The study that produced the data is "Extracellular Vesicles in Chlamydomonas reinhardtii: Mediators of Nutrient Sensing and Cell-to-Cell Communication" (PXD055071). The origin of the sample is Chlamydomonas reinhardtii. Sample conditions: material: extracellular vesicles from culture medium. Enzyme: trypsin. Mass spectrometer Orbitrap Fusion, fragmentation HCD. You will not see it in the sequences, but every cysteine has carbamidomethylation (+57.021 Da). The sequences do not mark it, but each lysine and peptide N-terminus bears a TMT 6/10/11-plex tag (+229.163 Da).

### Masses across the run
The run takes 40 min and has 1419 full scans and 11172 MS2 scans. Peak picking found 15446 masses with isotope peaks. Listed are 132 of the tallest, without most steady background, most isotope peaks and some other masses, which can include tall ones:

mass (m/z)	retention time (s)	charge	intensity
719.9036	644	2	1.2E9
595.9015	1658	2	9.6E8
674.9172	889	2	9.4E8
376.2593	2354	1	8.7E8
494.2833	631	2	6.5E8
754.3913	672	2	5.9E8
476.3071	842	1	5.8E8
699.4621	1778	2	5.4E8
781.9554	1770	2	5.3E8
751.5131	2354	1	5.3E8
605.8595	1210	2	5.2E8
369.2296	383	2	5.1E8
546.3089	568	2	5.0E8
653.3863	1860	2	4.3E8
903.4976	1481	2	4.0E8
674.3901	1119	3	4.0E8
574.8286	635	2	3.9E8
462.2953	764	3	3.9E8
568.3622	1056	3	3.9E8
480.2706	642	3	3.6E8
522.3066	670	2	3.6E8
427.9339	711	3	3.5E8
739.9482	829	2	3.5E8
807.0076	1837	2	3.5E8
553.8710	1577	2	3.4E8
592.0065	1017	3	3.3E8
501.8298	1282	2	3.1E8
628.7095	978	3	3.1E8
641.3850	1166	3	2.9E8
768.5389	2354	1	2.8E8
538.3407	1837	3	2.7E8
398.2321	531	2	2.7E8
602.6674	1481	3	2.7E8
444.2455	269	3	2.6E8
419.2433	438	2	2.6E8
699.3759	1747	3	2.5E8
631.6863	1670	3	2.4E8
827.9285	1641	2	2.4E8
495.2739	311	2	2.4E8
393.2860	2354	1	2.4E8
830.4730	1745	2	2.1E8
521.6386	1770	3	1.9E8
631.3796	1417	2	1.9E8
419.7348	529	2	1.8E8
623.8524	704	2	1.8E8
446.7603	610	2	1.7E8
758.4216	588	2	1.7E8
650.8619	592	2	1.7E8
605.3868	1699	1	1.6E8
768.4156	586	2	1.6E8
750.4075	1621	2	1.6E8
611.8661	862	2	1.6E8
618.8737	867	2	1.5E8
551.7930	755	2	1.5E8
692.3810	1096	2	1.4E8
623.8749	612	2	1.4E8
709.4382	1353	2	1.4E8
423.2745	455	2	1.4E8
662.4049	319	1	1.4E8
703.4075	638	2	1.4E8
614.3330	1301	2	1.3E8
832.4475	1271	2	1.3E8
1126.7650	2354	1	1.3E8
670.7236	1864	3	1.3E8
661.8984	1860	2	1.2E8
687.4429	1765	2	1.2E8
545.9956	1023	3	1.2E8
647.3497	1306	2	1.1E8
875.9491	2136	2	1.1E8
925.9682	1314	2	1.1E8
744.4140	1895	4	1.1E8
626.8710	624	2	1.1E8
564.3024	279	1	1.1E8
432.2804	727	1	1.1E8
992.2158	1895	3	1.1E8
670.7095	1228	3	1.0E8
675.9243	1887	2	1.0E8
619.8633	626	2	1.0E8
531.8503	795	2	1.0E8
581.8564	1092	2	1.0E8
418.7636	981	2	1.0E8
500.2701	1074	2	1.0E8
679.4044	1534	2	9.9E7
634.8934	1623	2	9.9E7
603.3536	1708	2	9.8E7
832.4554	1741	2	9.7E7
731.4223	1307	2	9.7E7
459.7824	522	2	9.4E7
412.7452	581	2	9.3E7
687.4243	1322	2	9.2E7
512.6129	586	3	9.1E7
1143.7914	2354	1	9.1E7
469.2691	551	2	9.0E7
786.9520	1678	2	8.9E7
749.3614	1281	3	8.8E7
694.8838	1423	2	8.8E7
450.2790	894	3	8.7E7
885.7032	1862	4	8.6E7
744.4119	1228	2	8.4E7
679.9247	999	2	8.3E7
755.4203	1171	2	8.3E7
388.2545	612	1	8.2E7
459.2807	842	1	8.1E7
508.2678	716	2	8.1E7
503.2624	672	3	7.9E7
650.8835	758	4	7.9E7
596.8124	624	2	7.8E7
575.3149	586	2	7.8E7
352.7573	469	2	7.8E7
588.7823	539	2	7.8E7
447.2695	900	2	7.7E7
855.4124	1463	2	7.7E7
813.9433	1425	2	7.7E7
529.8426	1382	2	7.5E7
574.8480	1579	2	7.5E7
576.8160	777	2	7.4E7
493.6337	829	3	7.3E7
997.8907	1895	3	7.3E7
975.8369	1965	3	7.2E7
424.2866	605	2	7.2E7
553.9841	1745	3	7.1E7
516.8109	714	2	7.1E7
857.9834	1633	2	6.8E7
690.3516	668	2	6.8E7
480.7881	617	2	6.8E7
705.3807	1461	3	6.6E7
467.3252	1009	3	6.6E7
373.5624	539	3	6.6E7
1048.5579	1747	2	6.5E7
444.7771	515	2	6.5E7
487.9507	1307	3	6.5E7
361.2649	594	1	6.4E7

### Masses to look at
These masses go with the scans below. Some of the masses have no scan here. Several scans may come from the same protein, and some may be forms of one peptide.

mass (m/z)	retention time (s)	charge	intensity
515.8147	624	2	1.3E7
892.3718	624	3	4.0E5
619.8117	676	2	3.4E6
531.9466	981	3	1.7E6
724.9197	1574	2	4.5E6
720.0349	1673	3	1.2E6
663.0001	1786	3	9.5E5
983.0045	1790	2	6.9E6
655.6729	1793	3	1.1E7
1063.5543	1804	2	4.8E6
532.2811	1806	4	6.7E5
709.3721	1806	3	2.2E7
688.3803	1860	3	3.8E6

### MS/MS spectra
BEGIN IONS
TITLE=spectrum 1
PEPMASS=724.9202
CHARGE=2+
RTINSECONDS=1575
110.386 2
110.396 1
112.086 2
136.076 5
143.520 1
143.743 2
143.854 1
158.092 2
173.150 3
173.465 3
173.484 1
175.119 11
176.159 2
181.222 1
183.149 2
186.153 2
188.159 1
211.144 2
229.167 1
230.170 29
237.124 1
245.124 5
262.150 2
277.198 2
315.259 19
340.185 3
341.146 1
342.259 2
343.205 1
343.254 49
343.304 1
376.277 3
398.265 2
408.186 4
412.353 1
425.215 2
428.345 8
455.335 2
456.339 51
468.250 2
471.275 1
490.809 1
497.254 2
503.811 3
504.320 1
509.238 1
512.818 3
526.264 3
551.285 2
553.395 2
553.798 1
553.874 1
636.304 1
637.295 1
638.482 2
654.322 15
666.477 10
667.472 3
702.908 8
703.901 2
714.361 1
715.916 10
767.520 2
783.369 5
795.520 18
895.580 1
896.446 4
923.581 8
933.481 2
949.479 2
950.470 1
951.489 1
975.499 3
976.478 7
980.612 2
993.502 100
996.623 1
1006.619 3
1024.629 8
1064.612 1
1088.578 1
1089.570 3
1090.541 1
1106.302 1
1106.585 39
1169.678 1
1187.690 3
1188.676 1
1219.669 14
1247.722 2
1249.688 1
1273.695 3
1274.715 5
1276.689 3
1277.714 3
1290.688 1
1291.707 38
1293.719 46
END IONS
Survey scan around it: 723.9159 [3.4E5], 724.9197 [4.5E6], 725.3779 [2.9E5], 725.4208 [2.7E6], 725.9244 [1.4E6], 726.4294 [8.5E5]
Likeliest peptide: LLPLEQTYSR (very strong, 99%)
Marked peaks:
mz,ion
112.086,imm. R-17
136.076,imm. Y
158.092,y1-17
175.119,y1
183.149,internal LP-28
211.144,internal LP
230.170,cleaved tag
245.124,y2-17
262.150,y2
315.259,a1
340.185,internal PLE
343.254,b1
408.186,y3-17
425.215,y3
428.345,a2
456.339,b2
468.250,internal PLEQ
497.254,y8^2
509.238,y4-17
526.264,y4
553.395,b3
553.798,y9^2
636.304,y5-18
637.295,y5-17
638.482,a4
654.322,y5
666.477,b4
715.916,parent-18^2
767.520,a5
783.369,y6
795.520,b5
895.580,a6
896.446,y7
923.581,b6
975.499,y8-18
976.478,y8-17
993.502,y8
1006.619,b7-18
1024.629,b7
1088.578,y9-18
1089.570,y9-17
1106.585,y9
1169.678,b8-18
1187.690,b8
1274.715,b9

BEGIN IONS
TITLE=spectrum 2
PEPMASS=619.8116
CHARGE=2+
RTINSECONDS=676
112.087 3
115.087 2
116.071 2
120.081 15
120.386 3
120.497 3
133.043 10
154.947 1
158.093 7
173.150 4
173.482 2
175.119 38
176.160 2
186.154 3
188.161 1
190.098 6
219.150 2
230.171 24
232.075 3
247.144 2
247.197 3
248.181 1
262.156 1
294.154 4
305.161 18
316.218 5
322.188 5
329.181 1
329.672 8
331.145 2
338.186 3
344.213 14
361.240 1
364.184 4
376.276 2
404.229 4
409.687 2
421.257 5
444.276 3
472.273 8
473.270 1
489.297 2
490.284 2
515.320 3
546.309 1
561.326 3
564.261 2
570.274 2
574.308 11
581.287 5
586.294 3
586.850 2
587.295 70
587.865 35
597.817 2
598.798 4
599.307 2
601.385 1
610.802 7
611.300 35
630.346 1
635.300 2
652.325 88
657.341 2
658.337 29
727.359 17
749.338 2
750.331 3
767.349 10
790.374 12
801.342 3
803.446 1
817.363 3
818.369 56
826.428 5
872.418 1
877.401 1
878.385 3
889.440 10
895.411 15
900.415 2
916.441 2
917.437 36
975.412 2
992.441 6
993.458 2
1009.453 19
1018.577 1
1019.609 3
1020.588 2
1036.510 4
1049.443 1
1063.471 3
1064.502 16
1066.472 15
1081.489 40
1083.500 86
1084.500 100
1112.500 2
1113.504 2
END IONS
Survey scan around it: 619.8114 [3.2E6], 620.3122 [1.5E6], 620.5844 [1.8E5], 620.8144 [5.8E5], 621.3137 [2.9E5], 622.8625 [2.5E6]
Likeliest peptide: NQDACVFR (very strong, 99%)
Marked peaks:
mz,ion
112.087,imm. R-17
120.081,imm. F
133.043,imm. C(cam)
158.093,y1-17
175.119,y1
219.150,internal VF-28
230.171,cleaved tag
232.075,internal AC
247.144,internal VF
305.161,y2-17
316.218,a1
322.188,y2
331.145,internal ACV
344.213,b1
404.229,y3-17
421.257,y3
444.276,a2
472.273,b2
564.261,y4-17
570.274,b3-17
581.287,y4
587.295,b3
610.802,parent-18^2
611.300,parent-17^2
630.346,a4
635.300,y5-17
652.325,y5
658.337,b4
749.338,y6-18
750.331,y6-17
767.349,y6
790.374,a5
801.342,b5-17
818.369,b5
877.401,y7-18
878.385,y7-17
889.440,a6
895.411,y7
900.415,b6-17
917.437,b6
1036.510,a7
1064.502,b7

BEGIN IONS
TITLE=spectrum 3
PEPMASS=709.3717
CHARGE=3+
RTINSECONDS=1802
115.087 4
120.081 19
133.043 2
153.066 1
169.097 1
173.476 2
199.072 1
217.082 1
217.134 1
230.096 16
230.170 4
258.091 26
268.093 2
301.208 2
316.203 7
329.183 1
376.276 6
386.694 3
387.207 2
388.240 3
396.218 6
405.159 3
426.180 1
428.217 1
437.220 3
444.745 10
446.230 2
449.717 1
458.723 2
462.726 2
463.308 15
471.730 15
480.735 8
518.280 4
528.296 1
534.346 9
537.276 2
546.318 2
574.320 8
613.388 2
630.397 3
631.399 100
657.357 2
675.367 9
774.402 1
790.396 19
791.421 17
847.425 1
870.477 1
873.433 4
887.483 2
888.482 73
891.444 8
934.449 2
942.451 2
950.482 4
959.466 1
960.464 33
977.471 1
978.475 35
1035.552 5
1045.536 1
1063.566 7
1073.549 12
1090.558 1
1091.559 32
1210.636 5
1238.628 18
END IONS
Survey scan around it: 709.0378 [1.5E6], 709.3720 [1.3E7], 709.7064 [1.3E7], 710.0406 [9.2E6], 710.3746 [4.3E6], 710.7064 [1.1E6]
Likeliest peptide: ASWTDTSLFPCPASK (very strong, 99%)
Marked peaks:
mz,ion
120.081,imm. F
133.043,imm. C(cam)
169.097,internal PA
199.072,internal TD-18
217.082,internal TD
230.096,internal PC-28
230.170,cleaved tag
258.091,internal PC
301.208,b1
316.203,y4^2
376.276,y1
388.240,b2
396.218,y5^2
405.159,internal FPC
426.180,internal PCPA
444.745,y6^2
463.308,y2
518.280,y7^2
534.346,y3
574.320,b3
613.388,y4-18
631.399,y4
657.357,b4-18
675.367,b4
774.402,y5-17
790.396,b5
870.477,y6-18
873.433,b6-18
888.482,y6
891.444,b6
950.482,a7
960.464,b7-18
978.475,b7
1035.552,y7
1063.566,a8
1073.549,b8-18
1091.559,b8
1210.636,a9
1238.628,b9

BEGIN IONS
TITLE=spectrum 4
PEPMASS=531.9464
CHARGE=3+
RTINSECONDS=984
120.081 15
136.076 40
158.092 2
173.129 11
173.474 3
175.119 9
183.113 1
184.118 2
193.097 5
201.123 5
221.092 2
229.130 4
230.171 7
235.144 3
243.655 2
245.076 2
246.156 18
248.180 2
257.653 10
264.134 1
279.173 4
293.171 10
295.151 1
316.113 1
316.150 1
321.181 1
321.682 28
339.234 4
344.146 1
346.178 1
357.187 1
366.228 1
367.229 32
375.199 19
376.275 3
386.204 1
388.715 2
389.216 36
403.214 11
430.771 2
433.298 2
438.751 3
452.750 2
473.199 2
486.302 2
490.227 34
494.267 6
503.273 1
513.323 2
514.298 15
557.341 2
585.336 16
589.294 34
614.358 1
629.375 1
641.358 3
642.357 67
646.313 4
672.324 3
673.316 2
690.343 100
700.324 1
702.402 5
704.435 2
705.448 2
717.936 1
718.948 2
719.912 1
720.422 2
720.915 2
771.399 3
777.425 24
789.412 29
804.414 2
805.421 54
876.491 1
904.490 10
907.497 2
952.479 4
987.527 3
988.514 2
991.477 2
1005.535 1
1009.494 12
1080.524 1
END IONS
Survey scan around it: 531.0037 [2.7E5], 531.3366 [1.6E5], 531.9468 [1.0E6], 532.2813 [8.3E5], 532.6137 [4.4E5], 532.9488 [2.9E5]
Likeliest peptide: HFAGYVTVDEAR (very strong, 99%)
Marked peaks:
mz,ion
120.081,imm. F
136.076,imm. Y
158.092,y1-17
173.129,internal VT-28
175.119,y1
183.113,internal VT-18
184.118,b1^2
193.097,internal GY-28
201.123,internal VT
221.092,internal GY
229.130,y2-17
230.171,cleaved tag
245.076,internal DE
246.156,y2
257.653,b2^2
293.171,b3^2
295.151,y5^2
316.113,internal DEA
316.150,internal TVD
321.682,b4^2
339.234,a1
344.146,internal VDE
357.187,y3-18
367.229,b1
375.199,y3
386.204,y7-18^2
403.214,b5^2
452.750,b6^2
473.199,y4-17
486.302,a2
490.227,y4
494.267,b7-18^2
503.273,b7^2
514.298,b2
557.341,a3
585.336,b3
589.294,y5
614.358,a4
642.357,b4
673.316,y6-17
690.343,y6
771.399,y7-18
777.425,a5
789.412,y7
805.421,b5
876.491,a6
904.490,b6
952.479,y8
987.527,b7-18
991.477,y9-18
1005.535,b7
1009.494,y9
1080.524,y10

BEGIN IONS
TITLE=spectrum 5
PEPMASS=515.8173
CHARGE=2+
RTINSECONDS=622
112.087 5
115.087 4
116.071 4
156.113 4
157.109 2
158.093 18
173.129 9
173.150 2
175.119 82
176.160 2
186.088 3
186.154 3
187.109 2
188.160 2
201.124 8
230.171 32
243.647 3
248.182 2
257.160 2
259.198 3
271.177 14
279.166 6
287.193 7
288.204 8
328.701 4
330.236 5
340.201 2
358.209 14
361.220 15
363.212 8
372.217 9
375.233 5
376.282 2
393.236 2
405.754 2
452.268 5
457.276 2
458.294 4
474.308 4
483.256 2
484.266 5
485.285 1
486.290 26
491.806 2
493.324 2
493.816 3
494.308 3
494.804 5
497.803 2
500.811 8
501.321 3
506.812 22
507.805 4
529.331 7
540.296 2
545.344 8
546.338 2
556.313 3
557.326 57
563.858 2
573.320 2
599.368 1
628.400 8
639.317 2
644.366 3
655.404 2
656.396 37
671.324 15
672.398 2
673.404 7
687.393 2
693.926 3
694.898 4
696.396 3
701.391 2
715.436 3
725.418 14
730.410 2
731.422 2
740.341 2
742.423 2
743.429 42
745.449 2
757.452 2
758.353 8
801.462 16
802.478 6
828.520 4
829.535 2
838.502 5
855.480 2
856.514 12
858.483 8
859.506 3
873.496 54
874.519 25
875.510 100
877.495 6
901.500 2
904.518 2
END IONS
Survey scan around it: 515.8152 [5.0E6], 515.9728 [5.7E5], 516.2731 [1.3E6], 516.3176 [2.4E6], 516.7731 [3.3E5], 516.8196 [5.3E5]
Likeliest peptide: GAQAVSLR (strong, 90%)
Marked peaks:
mz,ion
112.087,imm. R-17
157.109,y1-18
158.093,y1-17
173.129,internal SL-28
175.119,y1
187.109,internal VS
201.124,internal SL
230.171,cleaved tag
259.198,a1
271.177,y2-17
287.193,b1
288.204,y2
330.236,a2
358.209,y3-17
375.233,y3
457.276,y4-17
458.294,a3
474.308,y4
486.290,b3
506.812,parent-18^2
529.331,a4
540.296,b4-17
545.344,y5
557.326,b4
628.400,a5
656.396,b5
673.404,y6
715.436,a6
725.418,b6-18
743.429,b6
828.520,a7
838.502,b7-18
856.514,b7

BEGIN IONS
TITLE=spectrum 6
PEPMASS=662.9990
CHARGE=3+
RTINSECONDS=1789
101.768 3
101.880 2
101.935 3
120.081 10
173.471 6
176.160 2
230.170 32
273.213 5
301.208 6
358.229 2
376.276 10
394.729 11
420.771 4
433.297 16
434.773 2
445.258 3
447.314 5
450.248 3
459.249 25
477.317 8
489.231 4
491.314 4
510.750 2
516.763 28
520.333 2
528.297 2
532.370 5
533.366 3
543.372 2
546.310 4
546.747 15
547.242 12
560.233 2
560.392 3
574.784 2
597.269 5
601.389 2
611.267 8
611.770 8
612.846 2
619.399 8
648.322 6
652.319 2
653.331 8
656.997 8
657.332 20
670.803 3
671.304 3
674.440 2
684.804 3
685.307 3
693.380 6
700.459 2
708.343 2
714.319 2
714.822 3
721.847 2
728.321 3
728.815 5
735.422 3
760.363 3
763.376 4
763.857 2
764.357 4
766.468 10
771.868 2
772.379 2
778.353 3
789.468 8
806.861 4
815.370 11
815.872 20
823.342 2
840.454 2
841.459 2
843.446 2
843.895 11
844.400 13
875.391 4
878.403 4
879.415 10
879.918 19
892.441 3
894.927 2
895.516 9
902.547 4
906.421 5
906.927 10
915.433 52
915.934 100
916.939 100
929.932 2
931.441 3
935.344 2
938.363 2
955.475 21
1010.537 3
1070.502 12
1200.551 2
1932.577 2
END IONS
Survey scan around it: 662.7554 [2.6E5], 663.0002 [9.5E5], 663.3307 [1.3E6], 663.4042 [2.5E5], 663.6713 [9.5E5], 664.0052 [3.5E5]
Likeliest peptide: AGSTFFDDEFSVGK, carrying a sodium ion in place of a proton (+21.982 Da) at an undetermined site (strong, 90%)
Marked peaks:
mz,ion
120.081,imm. F
230.170,cleaved tag
273.213,a1
301.208,b1
358.229,b2
376.276,y1
433.297,y2
445.258,b3
516.763,y7^2
528.297,b4-18
532.370,y3
546.310,b4
601.389,y4-18
619.399,y4
656.997,parent-18^3
657.332,parent-17^3
693.380,b5
766.468,y5
771.868,y11^2
806.861,y12-17^2
840.454,b6
841.459,b6 M+1
843.895,y13^2
844.400,y13^2 M+1
895.516,y6
955.475,b7

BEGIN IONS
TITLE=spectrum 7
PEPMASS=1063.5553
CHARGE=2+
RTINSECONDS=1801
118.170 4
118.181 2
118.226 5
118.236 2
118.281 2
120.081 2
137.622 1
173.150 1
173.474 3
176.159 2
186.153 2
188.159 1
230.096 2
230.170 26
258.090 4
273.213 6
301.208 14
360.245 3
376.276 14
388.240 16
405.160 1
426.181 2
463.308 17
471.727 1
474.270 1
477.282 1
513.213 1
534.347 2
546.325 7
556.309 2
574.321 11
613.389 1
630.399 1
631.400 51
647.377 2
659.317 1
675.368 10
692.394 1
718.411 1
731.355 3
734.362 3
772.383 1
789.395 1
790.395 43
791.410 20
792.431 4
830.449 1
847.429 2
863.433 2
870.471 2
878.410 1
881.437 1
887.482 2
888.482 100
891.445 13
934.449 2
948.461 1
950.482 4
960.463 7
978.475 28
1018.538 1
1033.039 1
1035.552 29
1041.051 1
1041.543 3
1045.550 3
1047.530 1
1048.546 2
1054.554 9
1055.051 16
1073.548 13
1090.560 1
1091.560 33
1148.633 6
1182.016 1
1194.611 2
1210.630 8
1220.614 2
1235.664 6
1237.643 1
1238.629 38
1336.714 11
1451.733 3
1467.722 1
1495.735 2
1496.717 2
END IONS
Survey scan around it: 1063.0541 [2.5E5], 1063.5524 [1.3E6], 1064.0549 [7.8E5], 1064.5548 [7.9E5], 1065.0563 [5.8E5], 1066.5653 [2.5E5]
The same neutral mass as scan 3, at another charge and at about the same time. Shared peaks include scan 3's b8, b9, y1, y2, y3, y4, y6 and y7.
Likeliest peptide: ASWTDTSLFPCPASK (very strong, 99%)
Marked peaks:
mz,ion
120.081,imm. F
230.096,internal PC-28
230.170,cleaved tag
258.090,internal PC
273.213,a1
301.208,b1
360.245,a2
376.276,y1
388.240,b2
405.160,internal FPC
426.181,internal PCPA
463.308,y2
513.213,internal PCPAS
534.347,y3
546.325,a3
556.309,b3-18
574.321,b3
613.389,y4-18
631.400,y4
647.377,a4
675.368,b4
772.383,b5-18
790.395,b5
870.471,y6-18
888.482,y6
891.445,b6
950.482,a7
960.463,b7-18
978.475,b7
1035.552,y7
1054.554,parent-18^2
1055.051,parent-17^2
1073.548,b8-18
1091.560,b8
1148.633,y8
1210.630,a9
1220.614,b9-18
1235.664,y9
1238.629,b9
1336.714,y10
1451.733,y11

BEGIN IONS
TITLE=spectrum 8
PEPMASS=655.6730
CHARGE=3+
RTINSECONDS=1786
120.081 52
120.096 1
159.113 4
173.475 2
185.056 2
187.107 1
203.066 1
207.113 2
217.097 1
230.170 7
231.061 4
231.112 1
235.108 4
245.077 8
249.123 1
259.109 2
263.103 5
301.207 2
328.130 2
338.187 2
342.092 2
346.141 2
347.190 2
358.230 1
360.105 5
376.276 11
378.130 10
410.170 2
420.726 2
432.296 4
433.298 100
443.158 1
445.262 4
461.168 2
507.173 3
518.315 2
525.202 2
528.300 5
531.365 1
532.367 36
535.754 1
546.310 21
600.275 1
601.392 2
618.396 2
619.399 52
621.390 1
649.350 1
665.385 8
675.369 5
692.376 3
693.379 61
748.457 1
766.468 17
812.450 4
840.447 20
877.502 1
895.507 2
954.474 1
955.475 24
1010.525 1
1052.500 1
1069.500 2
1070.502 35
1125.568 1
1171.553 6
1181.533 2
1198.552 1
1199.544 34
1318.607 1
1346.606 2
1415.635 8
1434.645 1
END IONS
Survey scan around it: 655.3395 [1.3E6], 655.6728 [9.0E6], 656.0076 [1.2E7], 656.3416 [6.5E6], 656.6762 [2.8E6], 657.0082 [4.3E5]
Against scan 6, this peptide measures about 21.98 Da lighter. Shared peaks include scan 6's b6, b7, y1, y2, y3, y4, y5 and y6.
Likeliest peptide: AGSTFFDDEFSVGK (very strong, 99%)
Marked peaks:
mz,ion
120.081,imm. F
159.113,internal SV-28
187.107,internal SV
203.066,internal DD-28
207.113,internal FS-28
217.097,internal FS-18
230.170,cleaved tag
231.061,internal DD
231.112,internal TF-18
235.108,internal FS
245.077,internal DE
249.123,internal TF
263.103,internal FD
301.207,b1
342.092,internal DDE-18
358.230,b2
360.105,internal DDE
376.276,y1
378.130,internal FDD
410.170,internal FFD
433.298,y2
445.262,b3
507.173,internal FDDE
518.315,a4
525.202,internal FFDD
528.300,b4-18
532.367,y3
546.310,b4
601.392,y4-18
619.399,y4
665.385,a5
675.369,b5-18
693.379,b5
748.457,y5-18
766.468,y5
812.450,a6
840.447,b6
877.502,y6-18
895.507,y6
955.475,b7
1052.500,b8-18
1070.502,b8
1125.568,y8
1171.553,a9
1181.533,b9-18
1199.544,b9
1346.606,b10
1415.635,b11-18

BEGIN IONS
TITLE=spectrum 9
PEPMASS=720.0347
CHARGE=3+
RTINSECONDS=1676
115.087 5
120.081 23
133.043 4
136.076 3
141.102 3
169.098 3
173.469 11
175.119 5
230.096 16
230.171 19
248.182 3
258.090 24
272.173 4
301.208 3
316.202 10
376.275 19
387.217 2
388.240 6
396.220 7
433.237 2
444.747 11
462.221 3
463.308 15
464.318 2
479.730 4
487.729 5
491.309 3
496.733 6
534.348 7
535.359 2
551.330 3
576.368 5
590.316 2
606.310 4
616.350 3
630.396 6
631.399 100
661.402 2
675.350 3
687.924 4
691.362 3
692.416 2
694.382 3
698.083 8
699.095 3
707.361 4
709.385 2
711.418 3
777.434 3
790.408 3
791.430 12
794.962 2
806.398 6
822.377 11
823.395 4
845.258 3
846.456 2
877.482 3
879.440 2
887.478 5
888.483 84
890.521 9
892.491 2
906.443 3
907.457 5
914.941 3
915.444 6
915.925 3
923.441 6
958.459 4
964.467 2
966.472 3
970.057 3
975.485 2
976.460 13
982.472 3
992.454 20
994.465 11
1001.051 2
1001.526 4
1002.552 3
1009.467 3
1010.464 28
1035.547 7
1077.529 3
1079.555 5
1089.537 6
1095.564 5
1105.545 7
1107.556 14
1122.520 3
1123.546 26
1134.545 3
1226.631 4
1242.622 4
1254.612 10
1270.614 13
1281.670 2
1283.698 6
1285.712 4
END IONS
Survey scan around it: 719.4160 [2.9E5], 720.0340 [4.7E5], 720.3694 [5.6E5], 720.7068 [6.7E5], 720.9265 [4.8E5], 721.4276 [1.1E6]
Compared with scan 7, the neutral mass is about 31.99 Da heavier. Recurring here: scan 7's b1, b2, y1, y2, y3, y4, y6 and y7. Shifted by that mass: scan 7's b3 to 606.310, b4 to 707.361, b5 to 822.377, b6 to 923.441, b7 to 1010.464.
Likeliest peptide: ASW[+31.9898]TDTSLFPCPASK (strong, 90%)
Marked peaks:
mz,ion
120.081,imm. F
133.043,imm. C(cam)
141.102,internal PA-28
169.098,internal PA
230.096,internal PC-28
230.171,cleaved tag
258.090,internal PC
301.208,b1
316.202,y4^2
376.275,y1
387.217,y5-18^2
388.240,b2
396.220,y5^2
444.747,y6^2
463.308,y2
534.348,y3
606.310,b3
631.399,y4
707.361,b4
791.430,y5
822.377,b5
888.483,y6
923.441,b6
982.472,a7
992.454,b7-18
1010.464,b7
1035.547,y7
1079.555,parent^2
1105.545,b8-18
1123.546,b8
1242.622,a9
1270.614,b9

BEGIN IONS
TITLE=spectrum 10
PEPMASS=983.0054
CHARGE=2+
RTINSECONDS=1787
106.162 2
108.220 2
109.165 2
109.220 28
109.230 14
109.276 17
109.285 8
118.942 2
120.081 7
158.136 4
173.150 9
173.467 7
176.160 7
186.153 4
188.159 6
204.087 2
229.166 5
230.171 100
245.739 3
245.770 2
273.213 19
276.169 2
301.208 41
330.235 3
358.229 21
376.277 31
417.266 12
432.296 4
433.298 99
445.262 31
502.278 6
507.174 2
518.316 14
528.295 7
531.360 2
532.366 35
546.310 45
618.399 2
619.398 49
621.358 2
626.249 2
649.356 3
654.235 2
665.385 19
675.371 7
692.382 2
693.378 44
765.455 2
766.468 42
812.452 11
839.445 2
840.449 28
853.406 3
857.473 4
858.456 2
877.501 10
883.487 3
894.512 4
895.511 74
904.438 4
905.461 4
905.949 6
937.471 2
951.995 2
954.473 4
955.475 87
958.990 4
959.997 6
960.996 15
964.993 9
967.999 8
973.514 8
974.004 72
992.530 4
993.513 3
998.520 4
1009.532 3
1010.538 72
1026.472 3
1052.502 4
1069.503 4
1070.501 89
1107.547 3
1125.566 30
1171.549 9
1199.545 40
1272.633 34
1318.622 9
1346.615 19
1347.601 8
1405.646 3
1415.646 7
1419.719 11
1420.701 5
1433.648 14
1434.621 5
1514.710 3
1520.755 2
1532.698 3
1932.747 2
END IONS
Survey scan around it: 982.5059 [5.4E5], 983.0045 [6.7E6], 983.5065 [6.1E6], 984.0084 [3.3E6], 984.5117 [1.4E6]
The same neutral mass as scan 8, at another charge and at about the same time. Recurring here: scan 8's b10, y1, y2, y3, y4, y5, y6 and y8.
Likeliest peptide: AGSTFFDDEFSVGK (very strong, 99%)
Marked peaks:
mz,ion
120.081,imm. F
230.171,cleaved tag
273.213,a1
301.208,b1
330.235,a2
358.229,b2
376.277,y1
417.266,a3
433.298,y2
445.262,b3
507.174,internal FDDE
518.316,a4
528.295,b4-18
532.366,y3
546.310,b4
619.398,y4
665.385,a5
675.371,b5-18
693.378,b5
766.468,y5
812.452,a6
840.449,b6
877.501,y6-18
895.511,y6
937.471,b7-18
955.475,b7
974.004,parent-18^2
992.530,y7-18
993.513,y7-17
1010.538,y7
1070.501,b8
1107.547,y8-18
1125.566,y8
1171.549,a9
1199.545,b9
1272.633,y9
1318.622,a10
1346.615,b10
1405.646,a11
1415.646,b11-18
1433.648,b11
1514.710,b12-18
1520.755,y11

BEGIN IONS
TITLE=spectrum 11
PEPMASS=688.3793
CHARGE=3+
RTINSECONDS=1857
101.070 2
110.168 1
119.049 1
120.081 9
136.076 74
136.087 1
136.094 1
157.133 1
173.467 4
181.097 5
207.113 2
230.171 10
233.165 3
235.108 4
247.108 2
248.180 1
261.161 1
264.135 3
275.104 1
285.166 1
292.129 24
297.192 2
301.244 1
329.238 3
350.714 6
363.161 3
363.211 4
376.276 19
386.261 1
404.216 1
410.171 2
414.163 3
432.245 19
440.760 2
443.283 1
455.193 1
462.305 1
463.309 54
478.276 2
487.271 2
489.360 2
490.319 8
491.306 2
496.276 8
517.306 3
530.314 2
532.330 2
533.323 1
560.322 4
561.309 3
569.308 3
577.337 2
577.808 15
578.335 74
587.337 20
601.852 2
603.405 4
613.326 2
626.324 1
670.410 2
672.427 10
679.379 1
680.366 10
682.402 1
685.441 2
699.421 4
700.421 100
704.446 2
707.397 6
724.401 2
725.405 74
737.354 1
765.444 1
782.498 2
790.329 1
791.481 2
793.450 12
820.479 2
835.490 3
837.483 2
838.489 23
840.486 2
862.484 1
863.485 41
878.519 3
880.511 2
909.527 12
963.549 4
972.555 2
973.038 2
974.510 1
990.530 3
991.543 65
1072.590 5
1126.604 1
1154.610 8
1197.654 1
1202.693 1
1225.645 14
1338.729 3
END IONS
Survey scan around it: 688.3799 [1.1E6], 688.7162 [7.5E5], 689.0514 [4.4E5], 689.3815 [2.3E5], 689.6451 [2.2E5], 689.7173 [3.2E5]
Likeliest peptide: VGGSGLYQYALFN[+0.9840]SK (very strong, 99%)
Marked peaks:
mz,ion
101.070,imm. Q
120.081,imm. F
136.076,imm. Y
207.113,internal YA-28
230.171,cleaved tag
233.165,internal LF-28
235.108,internal YA
261.161,internal LF
264.135,internal YQ-28
292.129,internal YQ
301.244,a1
329.238,b1
376.276,y1
386.261,b2
443.283,b3
455.193,internal YQY
463.309,y2
530.314,b4
560.322,y3-18
561.309,y3-17
578.335,y3
587.337,b5
672.427,a6
700.421,b6
707.397,y4-18
725.405,y4
820.479,y5-18
835.490,a7
838.489,y5
863.485,b7
909.527,y6
963.549,a8
974.510,b8-17
991.543,b8
1072.590,y7
1154.610,b9
1197.654,a10
1225.645,b10
1338.729,b11

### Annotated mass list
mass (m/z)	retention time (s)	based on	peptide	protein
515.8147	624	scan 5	GAQAVSLR	Carboxypeptidase (A0A2K3CS44)
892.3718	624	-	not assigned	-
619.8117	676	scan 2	NQDACVFR	Pherophorin domain-containing protein (A0A2K3DJV6)
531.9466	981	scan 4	HFAGYVTVDEAR	Carboxypeptidase (A0A2K3CS44)
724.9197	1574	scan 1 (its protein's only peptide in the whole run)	LLPLEQTYSR	BBSome complex member BBS5 PH domain-containing protein (A8HWI3) (rests on one peptide)
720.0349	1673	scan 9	ASW[+31.9898]TDTSLFPCPASK	Pherophorin domain-containing protein (A0A2K3DJV6)
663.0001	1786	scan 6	AGSTFFDDEFSVGK with a sodium ion in place of a proton (+21.982 Da) (unlocalised)	Pherophorin domain-containing protein (A0A2K3DJV6)
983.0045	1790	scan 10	AGSTFFDDEFSVGK	Pherophorin domain-containing protein (A0A2K3DJV6)
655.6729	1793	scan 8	AGSTFFDDEFSVGK	Pherophorin domain-containing protein (A0A2K3DJV6)
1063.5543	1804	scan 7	ASWTDTSLFPCPASK	Pherophorin domain-containing protein (A0A2K3DJV6)
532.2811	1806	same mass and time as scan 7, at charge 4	ASWTDTSLFPCPASK	Pherophorin domain-containing protein (A0A2K3DJV6)
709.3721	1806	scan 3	ASWTDTSLFPCPASK	Pherophorin domain-containing protein (A0A2K3DJV6)
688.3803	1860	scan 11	VGGSGLYQYALFN[+0.9840]SK	Pherophorin domain-containing protein (A0A2K3DJV6)

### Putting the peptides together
- Scans 2, 3, 6, 7, 8, 9, 10 and 11: 4 peptides of Pherophorin domain-containing protein (CHLRE_07g330750v5, A0A2K3DJV6). These scans cover residues 131-144, 182-196, 325-339 and 918-925 of its 950 residues.
- Scans 4 and 5: 2 peptides of Carboxypeptidase (CHLRE_17g746597v5, A0A2K3CS44). These scans cover residues 66-77 and 132-139 of its 551 residues.